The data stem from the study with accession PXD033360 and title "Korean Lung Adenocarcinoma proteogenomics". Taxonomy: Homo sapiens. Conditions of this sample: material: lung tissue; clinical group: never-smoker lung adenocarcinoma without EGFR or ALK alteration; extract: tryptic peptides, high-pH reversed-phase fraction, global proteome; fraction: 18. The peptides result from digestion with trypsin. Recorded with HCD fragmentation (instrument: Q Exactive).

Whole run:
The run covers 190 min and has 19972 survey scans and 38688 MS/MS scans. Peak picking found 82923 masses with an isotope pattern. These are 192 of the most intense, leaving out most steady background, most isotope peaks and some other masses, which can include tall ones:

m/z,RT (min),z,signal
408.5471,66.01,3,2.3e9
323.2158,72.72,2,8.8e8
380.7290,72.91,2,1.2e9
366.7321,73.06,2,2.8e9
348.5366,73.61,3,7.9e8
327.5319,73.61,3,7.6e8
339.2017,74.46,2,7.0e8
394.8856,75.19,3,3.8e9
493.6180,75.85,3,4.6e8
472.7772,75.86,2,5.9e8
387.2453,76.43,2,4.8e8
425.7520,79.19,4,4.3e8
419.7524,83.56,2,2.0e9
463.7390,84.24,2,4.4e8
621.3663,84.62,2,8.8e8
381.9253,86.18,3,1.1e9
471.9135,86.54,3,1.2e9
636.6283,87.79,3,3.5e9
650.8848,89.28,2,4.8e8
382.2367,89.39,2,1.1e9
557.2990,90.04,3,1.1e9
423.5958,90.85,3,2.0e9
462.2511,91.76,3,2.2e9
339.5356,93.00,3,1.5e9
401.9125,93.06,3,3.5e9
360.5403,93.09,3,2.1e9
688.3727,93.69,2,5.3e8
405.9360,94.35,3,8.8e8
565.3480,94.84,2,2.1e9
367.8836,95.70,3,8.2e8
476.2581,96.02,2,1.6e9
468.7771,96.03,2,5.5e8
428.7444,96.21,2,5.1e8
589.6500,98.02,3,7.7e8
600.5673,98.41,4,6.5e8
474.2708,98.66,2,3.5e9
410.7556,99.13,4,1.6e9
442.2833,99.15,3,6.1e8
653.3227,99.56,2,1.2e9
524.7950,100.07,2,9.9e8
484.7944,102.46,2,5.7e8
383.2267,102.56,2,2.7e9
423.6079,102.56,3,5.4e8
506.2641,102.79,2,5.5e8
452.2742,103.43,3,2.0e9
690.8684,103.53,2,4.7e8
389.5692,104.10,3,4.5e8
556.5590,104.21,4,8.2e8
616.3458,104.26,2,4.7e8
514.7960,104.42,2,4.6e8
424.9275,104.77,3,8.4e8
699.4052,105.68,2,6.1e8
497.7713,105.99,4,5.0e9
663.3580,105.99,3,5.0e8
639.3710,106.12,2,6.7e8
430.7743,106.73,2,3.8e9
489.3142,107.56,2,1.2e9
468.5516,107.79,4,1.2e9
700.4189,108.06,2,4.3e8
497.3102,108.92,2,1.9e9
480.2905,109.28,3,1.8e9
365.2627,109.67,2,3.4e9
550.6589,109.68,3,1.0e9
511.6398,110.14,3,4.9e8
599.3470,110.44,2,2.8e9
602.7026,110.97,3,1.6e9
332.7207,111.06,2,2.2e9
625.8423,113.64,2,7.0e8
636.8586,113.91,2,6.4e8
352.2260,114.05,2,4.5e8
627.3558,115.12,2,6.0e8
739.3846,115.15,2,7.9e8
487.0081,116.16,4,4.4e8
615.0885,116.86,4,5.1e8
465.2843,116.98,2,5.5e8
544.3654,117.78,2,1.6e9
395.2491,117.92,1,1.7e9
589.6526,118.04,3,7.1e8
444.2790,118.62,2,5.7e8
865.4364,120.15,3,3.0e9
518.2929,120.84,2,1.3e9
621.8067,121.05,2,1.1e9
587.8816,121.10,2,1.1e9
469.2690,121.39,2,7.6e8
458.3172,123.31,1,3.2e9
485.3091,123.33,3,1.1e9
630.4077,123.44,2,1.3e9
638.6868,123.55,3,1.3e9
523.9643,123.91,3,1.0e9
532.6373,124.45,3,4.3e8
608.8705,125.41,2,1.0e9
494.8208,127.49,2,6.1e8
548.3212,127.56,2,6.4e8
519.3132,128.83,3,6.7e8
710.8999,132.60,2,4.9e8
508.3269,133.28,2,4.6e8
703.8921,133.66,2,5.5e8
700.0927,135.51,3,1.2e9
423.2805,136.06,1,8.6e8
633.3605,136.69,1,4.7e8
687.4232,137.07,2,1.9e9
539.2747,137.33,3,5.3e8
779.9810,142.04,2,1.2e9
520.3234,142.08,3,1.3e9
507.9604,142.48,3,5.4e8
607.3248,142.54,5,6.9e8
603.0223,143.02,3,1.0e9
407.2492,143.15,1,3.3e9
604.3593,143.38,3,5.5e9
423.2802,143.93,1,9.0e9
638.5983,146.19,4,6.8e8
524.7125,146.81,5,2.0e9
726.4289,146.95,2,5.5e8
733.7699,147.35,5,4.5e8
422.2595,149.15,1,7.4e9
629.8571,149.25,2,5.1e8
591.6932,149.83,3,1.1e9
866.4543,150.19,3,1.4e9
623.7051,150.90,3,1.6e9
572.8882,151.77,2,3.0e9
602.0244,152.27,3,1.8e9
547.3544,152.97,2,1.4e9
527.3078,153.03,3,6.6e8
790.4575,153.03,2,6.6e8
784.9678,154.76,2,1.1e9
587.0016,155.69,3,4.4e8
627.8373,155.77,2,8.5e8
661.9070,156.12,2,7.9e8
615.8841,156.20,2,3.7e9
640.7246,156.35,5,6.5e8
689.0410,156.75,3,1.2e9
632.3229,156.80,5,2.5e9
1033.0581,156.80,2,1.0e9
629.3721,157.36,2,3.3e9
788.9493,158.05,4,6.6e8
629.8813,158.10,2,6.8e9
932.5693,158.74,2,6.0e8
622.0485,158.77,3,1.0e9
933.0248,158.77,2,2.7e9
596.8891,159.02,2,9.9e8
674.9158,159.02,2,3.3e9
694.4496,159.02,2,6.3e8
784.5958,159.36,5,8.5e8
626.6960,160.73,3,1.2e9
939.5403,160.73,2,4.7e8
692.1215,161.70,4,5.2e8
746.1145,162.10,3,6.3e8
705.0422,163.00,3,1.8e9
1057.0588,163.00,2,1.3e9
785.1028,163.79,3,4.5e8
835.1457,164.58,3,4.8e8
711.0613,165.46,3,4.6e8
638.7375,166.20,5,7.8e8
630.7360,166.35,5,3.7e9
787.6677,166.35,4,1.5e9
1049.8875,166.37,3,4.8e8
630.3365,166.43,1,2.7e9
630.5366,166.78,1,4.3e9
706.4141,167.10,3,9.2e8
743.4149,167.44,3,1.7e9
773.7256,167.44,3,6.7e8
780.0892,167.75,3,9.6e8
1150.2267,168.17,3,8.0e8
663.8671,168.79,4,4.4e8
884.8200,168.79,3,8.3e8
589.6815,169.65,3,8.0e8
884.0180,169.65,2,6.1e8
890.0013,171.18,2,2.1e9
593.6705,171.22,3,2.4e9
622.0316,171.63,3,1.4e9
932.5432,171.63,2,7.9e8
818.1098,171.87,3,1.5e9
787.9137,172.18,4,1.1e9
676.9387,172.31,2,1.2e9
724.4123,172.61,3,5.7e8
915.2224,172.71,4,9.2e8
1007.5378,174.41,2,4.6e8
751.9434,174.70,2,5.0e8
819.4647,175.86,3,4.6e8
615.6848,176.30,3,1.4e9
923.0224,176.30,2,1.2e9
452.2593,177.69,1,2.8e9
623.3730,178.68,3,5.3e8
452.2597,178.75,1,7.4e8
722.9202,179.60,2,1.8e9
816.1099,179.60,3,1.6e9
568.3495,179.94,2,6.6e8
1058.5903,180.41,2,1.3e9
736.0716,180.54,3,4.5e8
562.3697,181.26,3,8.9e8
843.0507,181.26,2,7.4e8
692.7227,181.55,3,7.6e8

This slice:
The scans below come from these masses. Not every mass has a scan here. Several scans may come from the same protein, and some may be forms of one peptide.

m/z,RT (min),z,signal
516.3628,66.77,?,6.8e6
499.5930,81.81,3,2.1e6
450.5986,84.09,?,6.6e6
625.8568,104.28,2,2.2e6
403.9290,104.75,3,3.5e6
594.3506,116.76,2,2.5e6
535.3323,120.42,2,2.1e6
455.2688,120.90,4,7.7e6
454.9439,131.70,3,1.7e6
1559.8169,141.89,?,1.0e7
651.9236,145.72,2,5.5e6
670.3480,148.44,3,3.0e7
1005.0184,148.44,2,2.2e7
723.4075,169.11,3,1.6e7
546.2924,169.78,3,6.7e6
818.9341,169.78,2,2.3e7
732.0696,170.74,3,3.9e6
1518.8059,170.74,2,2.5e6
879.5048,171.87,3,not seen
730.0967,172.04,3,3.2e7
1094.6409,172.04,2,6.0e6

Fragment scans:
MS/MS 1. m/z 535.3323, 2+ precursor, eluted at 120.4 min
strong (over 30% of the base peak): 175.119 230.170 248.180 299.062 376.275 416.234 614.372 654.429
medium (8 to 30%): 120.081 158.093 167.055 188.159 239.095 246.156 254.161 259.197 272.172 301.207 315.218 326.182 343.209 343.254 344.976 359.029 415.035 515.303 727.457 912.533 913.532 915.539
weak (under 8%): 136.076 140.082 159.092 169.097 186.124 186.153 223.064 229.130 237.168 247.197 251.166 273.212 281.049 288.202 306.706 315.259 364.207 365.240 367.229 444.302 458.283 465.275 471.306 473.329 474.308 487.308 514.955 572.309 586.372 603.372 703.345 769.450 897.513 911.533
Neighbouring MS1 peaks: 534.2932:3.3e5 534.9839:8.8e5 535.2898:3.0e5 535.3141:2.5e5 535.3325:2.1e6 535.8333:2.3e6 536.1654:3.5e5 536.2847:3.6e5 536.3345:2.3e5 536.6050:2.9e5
Assigned peaks: y1 = 175.119; y2 = 246.156; y3 = 343.209; y6 = 654.429; y7 = 769.450; b1 = 301.207; b2 = 416.234; b3 = 515.303; b4 = 614.372; b5 = 727.457; y1-NH3 = 158.093; y2-NH3 = 229.130; y3-NH3 = 326.182; a1 = 273.212; a3 = 487.308; a4 = 586.372; whole tag = 230.170
Leading candidate: (+229.16)-ADVVLPAR
Confidence: 0.99
From: Protein O-glucosyltransferase 2 (POGLUT2, Q6UW63)

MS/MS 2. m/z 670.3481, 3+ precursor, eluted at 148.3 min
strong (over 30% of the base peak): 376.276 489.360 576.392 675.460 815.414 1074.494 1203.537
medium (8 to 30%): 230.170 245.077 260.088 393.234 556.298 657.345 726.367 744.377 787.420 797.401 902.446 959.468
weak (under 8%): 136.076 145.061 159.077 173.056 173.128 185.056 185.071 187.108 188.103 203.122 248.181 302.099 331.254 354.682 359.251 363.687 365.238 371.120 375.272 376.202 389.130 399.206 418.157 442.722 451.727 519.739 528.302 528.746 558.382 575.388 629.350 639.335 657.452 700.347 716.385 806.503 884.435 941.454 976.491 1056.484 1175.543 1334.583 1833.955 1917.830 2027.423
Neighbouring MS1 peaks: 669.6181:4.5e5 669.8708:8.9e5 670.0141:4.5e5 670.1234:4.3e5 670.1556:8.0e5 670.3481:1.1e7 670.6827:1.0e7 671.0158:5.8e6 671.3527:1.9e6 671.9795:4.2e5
Assigned peaks: y1 = 376.276; y2 = 489.360; y3 = 576.392; y4 = 675.460; y5 = 806.503; b1 = 393.234; b2 = 556.298; b3 = 657.345; b4 = 744.377; b5 = 815.414; b6 = 902.446; b7 = 959.468; b8 = 1074.494; b9 = 1203.537; b10 = 1334.583; y1-NH3 = 359.251; y3-H2O = 558.382; y4-H2O = 657.452; b3-H2O = 639.335; b4-H2O = 726.367; b5-H2O = 797.401; b6-H2O = 884.435; b7-H2O = 941.454; b8-H2O = 1056.484; a1 = 365.238; a2 = 528.302; a3 = 629.350; a4 = 716.385; a5 = 787.420; a9 = 1175.543; internal-SG = 145.061; internal-SA = 159.077; internal-GD = 173.056; internal-VS = 187.108; internal-DE = 245.077; internal-SGD = 260.088; internal-GDE = 302.099; internal-SGDE = 389.130; immonium Y = 136.076; whole tag = 230.170
Leading candidate: (+229.16)-YYTSASGDEMVSLK(+229.16)
Confidence: 0.99
From: Heat shock protein HSP 90-alpha (HSP90AA1, P07900)

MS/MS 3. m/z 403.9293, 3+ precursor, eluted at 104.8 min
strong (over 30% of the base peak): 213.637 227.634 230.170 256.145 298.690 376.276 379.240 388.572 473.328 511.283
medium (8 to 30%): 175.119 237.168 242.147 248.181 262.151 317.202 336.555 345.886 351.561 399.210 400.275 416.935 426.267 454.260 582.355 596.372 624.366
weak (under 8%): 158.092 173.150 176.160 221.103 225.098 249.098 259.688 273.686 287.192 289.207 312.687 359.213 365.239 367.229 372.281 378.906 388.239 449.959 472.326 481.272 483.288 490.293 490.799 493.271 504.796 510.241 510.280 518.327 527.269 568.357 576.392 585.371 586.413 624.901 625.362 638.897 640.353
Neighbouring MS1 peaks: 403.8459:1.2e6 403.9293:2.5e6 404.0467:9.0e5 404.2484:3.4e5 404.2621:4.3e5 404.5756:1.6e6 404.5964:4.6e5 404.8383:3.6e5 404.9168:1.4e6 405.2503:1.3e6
Assigned peaks: y1 = 376.276; y2 = 473.328; y2++ = 237.168; y3 = 586.413; b1 = 317.202; b2 = 454.260; b2++ = 227.634; b3 = 511.283; b3++ = 256.145; b4 = 624.366; b4++ = 312.687; b3-H2O = 493.271; a1 = 289.207; a2 = 426.267; a3 = 483.288; a4 = 596.372; whole tag = 230.170
Leading candidate: (+229.16)-SHGLLPK(+229.16)
Confidence: 0.99
From: Phosphatidylinositol 3,4,5-trisphosphate-dependent Rac exchanger 1 protein (PREX1, Q8TCU6)

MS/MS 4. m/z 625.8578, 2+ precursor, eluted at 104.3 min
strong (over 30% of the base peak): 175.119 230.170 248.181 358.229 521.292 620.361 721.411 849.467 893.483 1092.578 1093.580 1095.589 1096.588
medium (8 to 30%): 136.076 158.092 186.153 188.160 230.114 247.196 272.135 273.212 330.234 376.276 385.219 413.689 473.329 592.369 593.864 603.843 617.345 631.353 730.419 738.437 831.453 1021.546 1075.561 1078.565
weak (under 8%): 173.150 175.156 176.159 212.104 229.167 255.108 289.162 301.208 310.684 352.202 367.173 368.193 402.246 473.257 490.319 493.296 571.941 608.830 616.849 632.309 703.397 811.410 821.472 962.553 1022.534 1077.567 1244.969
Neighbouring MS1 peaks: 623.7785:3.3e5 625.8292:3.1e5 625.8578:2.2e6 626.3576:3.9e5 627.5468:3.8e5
Assigned peaks: y1 = 175.119; y2 = 289.162; y3 = 402.246; y5 = 631.353; y6 = 730.419; y7 = 893.483; b1 = 358.229; b2 = 521.292; b3 = 620.361; b4 = 721.411; b5 = 849.467; b6 = 962.553; y1-NH3 = 158.092; y2-NH3 = 272.135; y3-NH3 = 385.219; b4-H2O = 703.397; b5-H2O = 831.453; a1 = 330.234; a2 = 493.296; a3 = 592.369; a5 = 821.472; precursor-H2O++ = 616.849; precursor-NH3++ = 617.345; internal-TQ-H2O = 212.104; internal-TQ = 230.114; immonium Y = 136.076; whole tag = 230.170
Leading candidate: (+229.16)-QYVTQINR
Confidence: 0.99
From: Phosphatidylinositol 3,4,5-trisphosphate-dependent Rac exchanger 1 protein (PREX1, Q8TCU6)

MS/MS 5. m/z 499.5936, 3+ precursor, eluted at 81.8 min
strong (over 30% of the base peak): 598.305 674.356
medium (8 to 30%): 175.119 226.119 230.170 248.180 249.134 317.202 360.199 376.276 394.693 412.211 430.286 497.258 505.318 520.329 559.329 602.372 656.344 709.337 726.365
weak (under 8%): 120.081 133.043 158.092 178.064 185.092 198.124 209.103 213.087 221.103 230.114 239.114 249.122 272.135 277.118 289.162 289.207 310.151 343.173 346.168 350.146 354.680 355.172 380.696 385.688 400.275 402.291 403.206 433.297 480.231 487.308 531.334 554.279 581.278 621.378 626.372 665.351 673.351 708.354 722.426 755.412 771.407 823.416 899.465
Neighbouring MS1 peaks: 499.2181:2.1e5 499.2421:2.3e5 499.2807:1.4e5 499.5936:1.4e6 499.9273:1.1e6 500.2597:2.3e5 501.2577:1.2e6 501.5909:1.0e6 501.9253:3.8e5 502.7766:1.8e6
Assigned peaks: y1 = 175.119; y2 = 289.162; y3 = 360.199; y4 = 497.258; y4++ = 249.134; y5 = 598.305; y6 = 726.365; y7 = 823.416; y7++ = 412.211; b1 = 317.202; b2 = 430.286; b3 = 559.329; b4 = 674.356; b5 = 771.407; b6 = 899.465; y1-NH3 = 158.092; y2-NH3 = 272.135; y3-NH3 = 343.173; y4-NH3 = 480.231; y5-NH3 = 581.278; y6-H2O = 708.354; y6-NH3 = 709.337; y6-H2O++ = 354.680; y6-NH3++ = 355.172; y7-H2O++ = 403.206; b4-H2O = 656.344; a1 = 289.207; a2 = 402.291; a3 = 531.334; internal-DP-CO = 185.092; internal-PQ-CO = 198.124; internal-HA = 209.103; internal-DP = 213.087; internal-TH-H2O = 221.103; internal-PQ = 226.119; internal-QT = 230.114; internal-TH = 239.114; internal-THA = 310.151; whole tag = 230.170
Leading candidate: (+229.16)-SLEDPQTHANR
Confidence: 0.99
From: Heat shock protein HSP 90-alpha (HSP90AA1, P07900)

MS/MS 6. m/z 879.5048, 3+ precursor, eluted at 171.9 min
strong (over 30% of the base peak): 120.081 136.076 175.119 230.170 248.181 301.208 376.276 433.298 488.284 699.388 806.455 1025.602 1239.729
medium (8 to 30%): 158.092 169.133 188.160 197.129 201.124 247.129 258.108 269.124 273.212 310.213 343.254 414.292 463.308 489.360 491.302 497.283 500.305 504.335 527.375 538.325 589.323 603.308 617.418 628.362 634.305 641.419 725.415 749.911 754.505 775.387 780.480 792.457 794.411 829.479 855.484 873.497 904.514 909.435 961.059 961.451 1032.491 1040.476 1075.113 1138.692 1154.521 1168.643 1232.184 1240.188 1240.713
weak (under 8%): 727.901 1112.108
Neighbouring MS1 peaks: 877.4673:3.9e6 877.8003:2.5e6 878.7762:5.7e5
Assigned peaks: y1 = 175.119; y4 = 488.284; y5 = 603.308; y7 = 829.479; y9 = 1025.602; y10 = 1138.692; y11 = 1239.729; y20++ = 1112.108; y21++ = 1168.643; b1 = 301.208; b2 = 414.292; b3 = 527.375; b4 = 641.419; b5 = 754.505; b11++ = 699.388; b12++ = 749.911; b13++ = 806.455; b15++ = 904.514; b16++ = 961.059; b18++ = 1075.113; y1-NH3 = 158.092; a1 = 273.212; precursor-H2O+++ = 873.497; internal-PV-CO = 169.133; internal-PV = 197.129; internal-LS = 201.124; internal-IPV = 310.213; internal-PVLLD = 538.325; whole tag = 230.170
Leading candidate: (+229.16)-ALLNLSNGRNDTIPVLLDIAER
Confidence: 0.99
From: Transient receptor potential cation channel subfamily V member 4 (TRPV4, Q9HBA0)

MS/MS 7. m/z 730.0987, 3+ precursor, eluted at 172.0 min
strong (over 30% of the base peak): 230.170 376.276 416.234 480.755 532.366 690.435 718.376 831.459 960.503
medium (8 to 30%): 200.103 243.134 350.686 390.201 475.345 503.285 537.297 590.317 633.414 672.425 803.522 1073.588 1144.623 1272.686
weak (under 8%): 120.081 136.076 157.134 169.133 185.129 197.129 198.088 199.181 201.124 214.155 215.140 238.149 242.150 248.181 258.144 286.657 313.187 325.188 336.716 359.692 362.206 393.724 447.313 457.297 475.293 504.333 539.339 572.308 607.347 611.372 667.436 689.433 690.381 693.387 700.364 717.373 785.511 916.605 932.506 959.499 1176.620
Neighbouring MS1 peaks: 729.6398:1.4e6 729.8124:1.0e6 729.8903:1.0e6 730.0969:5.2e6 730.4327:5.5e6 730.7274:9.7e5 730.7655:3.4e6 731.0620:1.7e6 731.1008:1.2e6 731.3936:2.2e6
Assigned peaks: y1 = 376.276; y2 = 475.345; y3 = 532.366; y4 = 633.414; y5 = 690.435; y6 = 803.522; y7 = 916.605; b1 = 390.201; b2 = 503.285; b3 = 590.317; b4 = 718.376; b5 = 831.459; b6 = 960.503; b7 = 1073.588; b8 = 1144.623; b9 = 1272.686; y5-H2O = 672.425; y5-H2O++ = 336.716; y6-H2O = 785.511; b3-H2O = 572.308; b4-H2O = 700.364; a1 = 362.206; a2 = 475.293; a4 = 690.381; a6 = 932.506; internal-LA-CO = 157.134; internal-LA = 185.129; internal-AQ = 200.103; internal-IS = 201.124; internal-QL-CO = 214.155; internal-LE-CO = 215.140; internal-QL = 242.150; internal-LE = 243.134; internal-TGV = 258.144; internal-LAQ = 313.187; whole tag = 230.170
Leading candidate: (+229.16)-C(+57.02)ISQLELAQLIGTGVK(+229.16)
Confidence: 0.99
From: Brefeldin A-inhibited guanine nucleotide-exchange protein 1 (ARFGEF1, Q9Y6D6) (or a close relative)

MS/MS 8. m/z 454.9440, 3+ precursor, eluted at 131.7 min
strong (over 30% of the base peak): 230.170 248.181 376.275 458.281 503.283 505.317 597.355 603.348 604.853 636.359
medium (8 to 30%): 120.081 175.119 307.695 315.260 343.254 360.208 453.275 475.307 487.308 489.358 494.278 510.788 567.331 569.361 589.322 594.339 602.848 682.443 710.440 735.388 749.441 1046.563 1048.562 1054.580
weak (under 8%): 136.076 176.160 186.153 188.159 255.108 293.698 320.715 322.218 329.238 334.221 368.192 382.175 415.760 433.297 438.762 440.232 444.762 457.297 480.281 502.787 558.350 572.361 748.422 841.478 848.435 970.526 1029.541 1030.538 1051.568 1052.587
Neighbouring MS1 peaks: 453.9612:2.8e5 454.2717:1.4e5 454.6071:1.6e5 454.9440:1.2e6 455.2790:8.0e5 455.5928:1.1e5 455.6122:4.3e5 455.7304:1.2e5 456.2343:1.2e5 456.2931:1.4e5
Assigned peaks: y1 = 376.275; y2 = 505.317; y3 = 636.359; y4 = 749.441; y5++ = 453.275; y6++ = 510.788; b1 = 343.254; b2 = 458.281; b3++ = 307.695; b6++ = 494.278; y2-H2O = 487.308; y5-NH3++ = 444.762; b3-NH3 = 597.355; b4-NH3 = 710.440; b5-NH3 = 841.478; b6-NH3 = 970.526; a1 = 315.260; whole tag = 230.170
Leading candidate: (+229.16)-IDRLMEK(+229.16)
Confidence: 0.95
From: Brefeldin A-inhibited guanine nucleotide-exchange protein 1 (ARFGEF1, Q9Y6D6) (or a close relative)

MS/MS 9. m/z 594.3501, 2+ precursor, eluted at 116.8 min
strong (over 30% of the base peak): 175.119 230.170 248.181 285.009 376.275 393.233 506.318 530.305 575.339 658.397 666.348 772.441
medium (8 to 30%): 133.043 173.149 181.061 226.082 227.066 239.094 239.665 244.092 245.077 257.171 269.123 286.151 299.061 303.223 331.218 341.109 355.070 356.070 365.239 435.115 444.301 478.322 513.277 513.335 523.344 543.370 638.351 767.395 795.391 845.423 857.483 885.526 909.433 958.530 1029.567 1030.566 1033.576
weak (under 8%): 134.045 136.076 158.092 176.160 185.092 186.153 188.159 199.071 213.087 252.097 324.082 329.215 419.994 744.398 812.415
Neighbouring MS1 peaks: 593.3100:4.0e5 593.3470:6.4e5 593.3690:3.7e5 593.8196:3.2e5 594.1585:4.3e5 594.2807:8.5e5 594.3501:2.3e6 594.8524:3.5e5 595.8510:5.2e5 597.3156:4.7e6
Assigned peaks: y1 = 175.119; y4 = 530.305; y6 = 744.398; y7 = 857.483; b1 = 331.218; b2 = 444.301; b3 = 543.370; b4 = 658.397; b5 = 772.441; b6 = 885.526; y1-NH3 = 158.092; y2-NH3 = 286.151; y4-NH3 = 513.277; a1 = 303.223; whole tag = 230.170
Leading candidate: (+229.16)-TLVDNIQR
Confidence: 0.99
From: Phosphatidylinositol 3,4,5-trisphosphate-dependent Rac exchanger 1 protein (PREX1, Q8TCU6)

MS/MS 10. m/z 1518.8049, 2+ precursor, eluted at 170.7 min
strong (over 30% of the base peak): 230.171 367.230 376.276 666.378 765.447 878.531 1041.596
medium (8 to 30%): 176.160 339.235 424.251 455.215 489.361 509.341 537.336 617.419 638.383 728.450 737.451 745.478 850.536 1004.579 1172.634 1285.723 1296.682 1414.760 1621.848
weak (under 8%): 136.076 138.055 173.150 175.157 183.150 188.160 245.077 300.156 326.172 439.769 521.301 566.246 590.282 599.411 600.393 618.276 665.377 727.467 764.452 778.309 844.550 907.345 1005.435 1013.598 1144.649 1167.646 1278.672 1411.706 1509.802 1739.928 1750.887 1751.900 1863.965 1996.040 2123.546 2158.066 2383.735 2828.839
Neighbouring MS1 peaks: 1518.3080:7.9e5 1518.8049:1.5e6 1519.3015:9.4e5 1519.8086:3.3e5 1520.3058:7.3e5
Assigned peaks: y1 = 376.276; y2 = 489.361; y3 = 617.419; y4 = 745.478; y5 = 844.550; y6 = 1004.579; y7 = 1167.646; y8 = 1296.682; y9 = 1411.706; y11 = 1621.848; y12 = 1750.887; y13 = 1863.965; y15 = 2158.066; b1 = 367.230; b2 = 424.251; b3 = 537.336; b4 = 666.378; b5 = 765.447; b6 = 878.531; b7 = 1041.596; b8 = 1172.634; b9 = 1285.723; b10 = 1414.760; b13 = 1739.928; y3-H2O = 599.411; y3-NH3 = 600.393; y4-H2O = 727.467; y4-NH3 = 728.450; y8-H2O = 1278.672; a1 = 339.235; a3 = 509.341; a4 = 638.383; a5 = 737.451; a6 = 850.536; a7 = 1013.598; precursor-NH3++ = 1509.802; internal-DE = 245.077; internal-GLE = 300.156; internal-PID = 326.172; internal-EPID = 455.215; internal-PIDEY = 618.276; internal-PIDEYC(+57.02) = 778.309; immonium Y = 136.076; whole tag = 230.171; y12 isotope = 1751.900
Leading candidate: (+229.16)-HGLEVIYMIEPIDEYC(+57.02)VQQLK(+229.16) isolated at M+1
Confidence: 0.99
From: Heat shock protein HSP 90-alpha (HSP90AA1, P07900)

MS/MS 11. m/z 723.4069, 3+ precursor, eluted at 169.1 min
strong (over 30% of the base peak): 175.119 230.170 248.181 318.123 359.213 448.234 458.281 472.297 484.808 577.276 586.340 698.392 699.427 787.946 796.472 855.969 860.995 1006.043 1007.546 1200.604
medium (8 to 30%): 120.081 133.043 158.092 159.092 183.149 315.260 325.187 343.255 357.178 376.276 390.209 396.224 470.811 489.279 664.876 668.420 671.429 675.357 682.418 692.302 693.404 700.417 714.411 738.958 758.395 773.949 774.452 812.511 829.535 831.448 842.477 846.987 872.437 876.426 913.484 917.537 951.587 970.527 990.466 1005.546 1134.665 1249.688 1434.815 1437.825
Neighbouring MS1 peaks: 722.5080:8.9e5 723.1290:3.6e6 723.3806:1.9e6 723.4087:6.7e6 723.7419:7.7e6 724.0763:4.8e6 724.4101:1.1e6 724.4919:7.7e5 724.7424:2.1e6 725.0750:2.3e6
Assigned peaks: y1 = 175.119; y3 = 448.234; y4 = 577.276; y5 = 692.302; y7 = 876.426; y8 = 990.466; y10 = 1200.604; y14++ = 855.969; y15++ = 913.484; b1 = 343.255; b2 = 458.281; b3 = 586.340; b4 = 699.427; b5 = 812.511; b6++ = 484.808; b10++ = 682.418; b11++ = 738.958; b12++ = 796.472; b13++ = 860.995; b14++ = 917.537; y1-NH3 = 158.092; y2-NH3 = 318.123; b6-NH3 = 951.587; a1 = 315.260; a4 = 671.429; internal-PIN = 325.187; internal-DQL = 357.178; internal-PINA = 396.224; immonium C(cam) = 133.043; whole tag = 230.170
Leading candidate: (+229.16)-IDQLIRPINALDELC(+57.02)R
Confidence: 0.99
From: Phosphatidylinositol 3,4,5-trisphosphate-dependent Rac exchanger 1 protein (PREX1, Q8TCU6)

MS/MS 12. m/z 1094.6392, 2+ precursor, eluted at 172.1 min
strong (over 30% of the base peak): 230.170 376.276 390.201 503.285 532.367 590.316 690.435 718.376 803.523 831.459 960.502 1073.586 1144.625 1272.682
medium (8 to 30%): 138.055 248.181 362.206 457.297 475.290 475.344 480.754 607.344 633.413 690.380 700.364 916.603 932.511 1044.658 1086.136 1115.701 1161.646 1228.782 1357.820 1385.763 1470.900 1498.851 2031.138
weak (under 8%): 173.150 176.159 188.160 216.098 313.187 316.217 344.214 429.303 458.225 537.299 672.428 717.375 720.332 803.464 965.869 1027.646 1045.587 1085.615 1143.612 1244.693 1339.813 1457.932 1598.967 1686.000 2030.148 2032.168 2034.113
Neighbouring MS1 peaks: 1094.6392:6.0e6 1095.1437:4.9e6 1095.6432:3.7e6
The same neutral mass as scan 7, at another charge and at about the same time. Shared peaks include that scan's b9, y1, y2, y3, y4, y5, y6 and y7.
Assigned peaks: y1 = 376.276; y2 = 475.344; y3 = 532.367; y4 = 633.413; y5 = 690.435; y6 = 803.523; y7 = 916.603; y8 = 1044.658; y9 = 1115.701; y10 = 1228.782; y11 = 1357.820; y12 = 1470.900; y13 = 1598.967; y14 = 1686.000; b1 = 390.201; b2 = 503.285; b3 = 590.316; b4 = 718.376; b5 = 831.459; b6 = 960.502; b7 = 1073.586; b8 = 1144.625; b9 = 1272.682; b10 = 1385.763; b11 = 1498.851; y5-H2O = 672.428; y11-H2O = 1339.813; b4-H2O = 700.364; a1 = 362.206; a2 = 475.290; a4 = 690.380; a5 = 803.464; a6 = 932.511; a7 = 1045.587; a9 = 1244.693; precursor-NH3++ = 1086.136; internal-SQ = 216.098; internal-LAQ = 313.187; internal-SQLE = 458.225; whole tag = 230.170
Leading candidate: (+229.16)-C(+57.02)ISQLELAQLIGTGVK(+229.16)
Confidence: 0.99
From: Brefeldin A-inhibited guanine nucleotide-exchange protein 1 (ARFGEF1, Q9Y6D6) (or a close relative)

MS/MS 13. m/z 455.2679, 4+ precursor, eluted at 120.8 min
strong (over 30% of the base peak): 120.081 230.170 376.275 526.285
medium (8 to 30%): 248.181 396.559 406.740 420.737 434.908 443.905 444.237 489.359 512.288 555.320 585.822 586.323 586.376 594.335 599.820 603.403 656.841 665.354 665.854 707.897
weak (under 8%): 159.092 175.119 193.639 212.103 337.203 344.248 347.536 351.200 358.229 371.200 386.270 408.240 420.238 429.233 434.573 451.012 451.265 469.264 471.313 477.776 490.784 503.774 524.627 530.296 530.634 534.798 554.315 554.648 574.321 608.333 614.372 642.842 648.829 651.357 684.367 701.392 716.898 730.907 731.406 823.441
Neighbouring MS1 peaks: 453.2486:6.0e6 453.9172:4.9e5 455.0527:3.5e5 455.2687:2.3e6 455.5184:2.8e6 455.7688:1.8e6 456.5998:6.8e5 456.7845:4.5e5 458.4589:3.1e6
Assigned peaks: y1 = 376.275; y2 = 489.359; y3 = 603.403; y9++ = 716.898; b1 = 386.270; b1++ = 193.639; b3 = 701.392; b3++ = 351.200; b5++ = 477.776; b6++ = 534.798; b7++ = 608.333; b8++ = 665.354; b8+++ = 443.905; y3-NH3 = 586.376; y9-H2O++ = 707.897; b2-NH3 = 555.320; b3-NH3 = 684.367; b4-NH3++ = 420.737; b5-NH3++ = 469.264; b6-NH3++ = 526.285; b7-NH3++ = 599.820; b8-NH3++ = 656.841; precursor-NH3++++ = 451.012; internal-PN = 212.103; immonium F = 120.081; immonium W = 159.092; whole tag = 230.170; b8+++ isotope = 444.237; precursor-NH3++++ isotope = 451.265; b8++ isotope = 665.854
Leading candidate: (+229.16)-RWERPNFNIK(+229.16)
Confidence: 0.99
From: Large ribosomal subunit protein bL19m (MRPL19, P49406)

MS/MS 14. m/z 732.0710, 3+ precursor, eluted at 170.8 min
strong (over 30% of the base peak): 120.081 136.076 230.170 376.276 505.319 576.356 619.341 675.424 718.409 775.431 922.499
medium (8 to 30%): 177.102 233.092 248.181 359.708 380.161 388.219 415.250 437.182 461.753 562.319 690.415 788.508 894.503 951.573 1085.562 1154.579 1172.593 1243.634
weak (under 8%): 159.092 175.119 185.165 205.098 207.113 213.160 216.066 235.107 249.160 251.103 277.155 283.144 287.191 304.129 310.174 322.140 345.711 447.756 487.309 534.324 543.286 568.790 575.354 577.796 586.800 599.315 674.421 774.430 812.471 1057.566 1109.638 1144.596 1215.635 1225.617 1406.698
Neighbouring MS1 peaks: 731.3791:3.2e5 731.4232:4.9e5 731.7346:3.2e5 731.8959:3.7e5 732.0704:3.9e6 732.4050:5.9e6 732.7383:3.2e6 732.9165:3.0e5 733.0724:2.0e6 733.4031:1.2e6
Assigned peaks: y1 = 376.276; y2 = 505.319; y3 = 576.356; y4 = 675.424; y5 = 788.508; y6 = 951.573; y8 = 1109.638; b1 = 287.191; b2 = 415.250; b3 = 562.319; b4 = 619.341; b5 = 718.409; b6 = 775.431; b7 = 922.499; b8 = 1085.562; b9 = 1172.593; b10 = 1243.634; b11 = 1406.698; y2-H2O = 487.309; b9-H2O = 1154.579; b10-H2O = 1225.617; a3 = 534.324; a5 = 690.415; a7 = 894.503; a8 = 1057.566; a9 = 1144.596; a10 = 1215.635; internal-FG-CO = 177.102; internal-LV-CO = 185.165; internal-FG = 205.098; internal-AY-CO = 207.113; internal-LV = 213.160; internal-YS-H2O = 233.092; internal-AY = 235.107; internal-YL-CO = 249.160; internal-YS = 251.103; internal-YL = 277.155; internal-YSA-H2O = 304.129; internal-YSA = 322.140; immonium F = 120.081; immonium Y = 136.076; whole tag = 230.170
Leading candidate: (+229.16)-GQFGVGFYSAYLVAEK(+229.16)
Confidence: 0.99
From: Heat shock protein HSP 90-alpha (HSP90AA1, P07900) (or a close relative)

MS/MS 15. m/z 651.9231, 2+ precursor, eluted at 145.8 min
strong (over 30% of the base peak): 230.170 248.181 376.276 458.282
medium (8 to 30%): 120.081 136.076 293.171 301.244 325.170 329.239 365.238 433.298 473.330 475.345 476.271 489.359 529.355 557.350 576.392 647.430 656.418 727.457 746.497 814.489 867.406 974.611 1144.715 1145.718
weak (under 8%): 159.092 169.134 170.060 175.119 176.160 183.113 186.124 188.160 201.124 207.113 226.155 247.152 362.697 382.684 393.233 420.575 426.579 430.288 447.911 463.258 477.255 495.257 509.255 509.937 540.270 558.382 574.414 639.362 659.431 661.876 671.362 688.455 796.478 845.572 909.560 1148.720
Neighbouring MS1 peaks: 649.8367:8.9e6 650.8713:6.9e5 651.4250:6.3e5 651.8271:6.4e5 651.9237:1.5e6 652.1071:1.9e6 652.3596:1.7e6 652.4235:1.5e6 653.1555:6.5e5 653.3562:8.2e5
Assigned peaks: y1 = 376.276; y2 = 489.359; y3 = 576.392; y4 = 647.430; y5 = 746.497; y6 = 845.572; y7 = 974.611; b1 = 329.239; b2 = 458.282; b3 = 557.350; b4 = 656.418; b5 = 727.457; b6 = 814.489; y3-H2O = 558.382; y5-NH3++ = 365.238; b6-H2O = 796.478; b7-H2O = 909.560; a1 = 301.244; a2 = 430.288; a3 = 529.355; internal-SL-H2O = 183.113; internal-SL = 201.124; whole tag = 230.170
Leading candidate: (+229.16)-VEVVASLK(+229.16)
Confidence: 0.99
From: C-X-C motif chemokine 5 (CXCL5, P42830) (or a close relative)

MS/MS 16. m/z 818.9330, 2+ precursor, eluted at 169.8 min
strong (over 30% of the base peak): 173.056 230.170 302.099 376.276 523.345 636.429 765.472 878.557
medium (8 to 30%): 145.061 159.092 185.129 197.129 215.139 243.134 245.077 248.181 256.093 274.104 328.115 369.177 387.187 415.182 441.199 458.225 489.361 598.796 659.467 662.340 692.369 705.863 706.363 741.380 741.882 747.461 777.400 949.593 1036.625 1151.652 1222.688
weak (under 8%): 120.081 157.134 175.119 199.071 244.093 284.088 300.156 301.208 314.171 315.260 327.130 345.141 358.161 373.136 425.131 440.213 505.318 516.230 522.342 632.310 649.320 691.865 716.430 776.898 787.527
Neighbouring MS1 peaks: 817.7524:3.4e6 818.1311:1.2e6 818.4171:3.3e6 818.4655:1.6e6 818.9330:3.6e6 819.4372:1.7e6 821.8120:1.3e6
Assigned peaks: y1 = 376.276; y2 = 523.345; y3 = 636.429; y4 = 765.472; y5 = 878.557; y6 = 949.593; y7 = 1036.625; y8 = 1151.652; y9 = 1222.688; b2 = 173.056; b3 = 302.099; b4 = 415.182; y4-H2O = 747.461; b3-H2O = 284.088; a2 = 145.061; a3 = 274.104; a4 = 387.187; internal-LA-CO = 157.134; internal-LA = 185.129; internal-EL-CO = 215.139; internal-EL = 243.134; internal-DE = 245.077; internal-LAD = 300.156; internal-ELA = 314.171; internal-ADSA = 345.141; internal-DEL = 358.161; immonium F = 120.081; whole tag = 230.170
Leading candidate: GDELADSALEIFK(+229.16)
Confidence: 0.99
From: Transforming growth factor-beta-induced protein ig-h3 (TGFBI, Q15582)

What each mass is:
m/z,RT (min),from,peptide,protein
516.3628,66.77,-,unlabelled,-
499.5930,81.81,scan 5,(+229.16)-SLEDPQTHANR,HSP90AA1
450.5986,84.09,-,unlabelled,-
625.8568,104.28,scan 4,(+229.16)-QYVTQINR,PREX1
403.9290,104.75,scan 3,(+229.16)-SHGLLPK(+229.16),PREX1
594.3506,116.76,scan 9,(+229.16)-TLVDNIQR,PREX1
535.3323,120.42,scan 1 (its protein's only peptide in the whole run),(+229.16)-ADVVLPAR,POGLUT2 (rests on one peptide)
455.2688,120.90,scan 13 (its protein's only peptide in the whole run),(+229.16)-RWERPNFNIK(+229.16),MRPL19 (rests on one peptide)
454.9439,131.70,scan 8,(+229.16)-IDRLMEK(+229.16),ARFGEF1 (or a close relative)
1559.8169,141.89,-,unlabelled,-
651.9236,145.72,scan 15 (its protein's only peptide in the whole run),(+229.16)-VEVVASLK(+229.16),CXCL5 (or a close relative) (rests on one peptide)
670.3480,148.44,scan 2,(+229.16)-YYTSASGDEMVSLK(+229.16),HSP90AA1
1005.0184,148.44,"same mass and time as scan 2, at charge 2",(+229.16)-YYTSASGDEMVSLK(+229.16),HSP90AA1
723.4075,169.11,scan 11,(+229.16)-IDQLIRPINALDELC(+57.02)R,PREX1
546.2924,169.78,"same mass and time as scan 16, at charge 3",GDELADSALEIFK(+229.16),TGFBI
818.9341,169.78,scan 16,GDELADSALEIFK(+229.16),TGFBI
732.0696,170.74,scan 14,(+229.16)-GQFGVGFYSAYLVAEK(+229.16),HSP90AA1 (or a close relative)
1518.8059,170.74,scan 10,(+229.16)-HGLEVIYMIEPIDEYC(+57.02)VQQLK(+229.16) isolated at M+1,HSP90AA1
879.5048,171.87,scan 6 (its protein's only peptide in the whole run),(+229.16)-ALLNLSNGRNDTIPVLLDIAER,TRPV4 (rests on one peptide)
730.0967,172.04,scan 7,(+229.16)-C(+57.02)ISQLELAQLIGTGVK(+229.16),ARFGEF1 (or a close relative)
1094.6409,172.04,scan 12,(+229.16)-C(+57.02)ISQLELAQLIGTGVK(+229.16),ARFGEF1 (or a close relative)

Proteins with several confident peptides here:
- Scans 2, 5, 10 and 14: 4 peptides of Heat shock protein HSP 90-alpha (HSP90AA1, P07900). These scans cover residues 132-147, 465-478, 514-534 and 677-687 of its 732 residues. 1 of the peptides could also come from a close relative.
- Scans 3, 4, 9 and 11: 4 peptides of Phosphatidylinositol 3,4,5-trisphosphate-dependent Rac exchanger 1 protein (PREX1, Q8TCU6). These scans cover residues 1095-1102, 1291-1298, 1529-1544 and 1605-1611 of its 1659 residues.
- Scans 7, 8 and 12: 2 peptides of Brefeldin A-inhibited guanine nucleotide-exchange protein 1 (ARFGEF1, Q9Y6D6). These scans cover residues 797-803 and 1050-1065 of its 1849 residues. Each could also come from a close relative.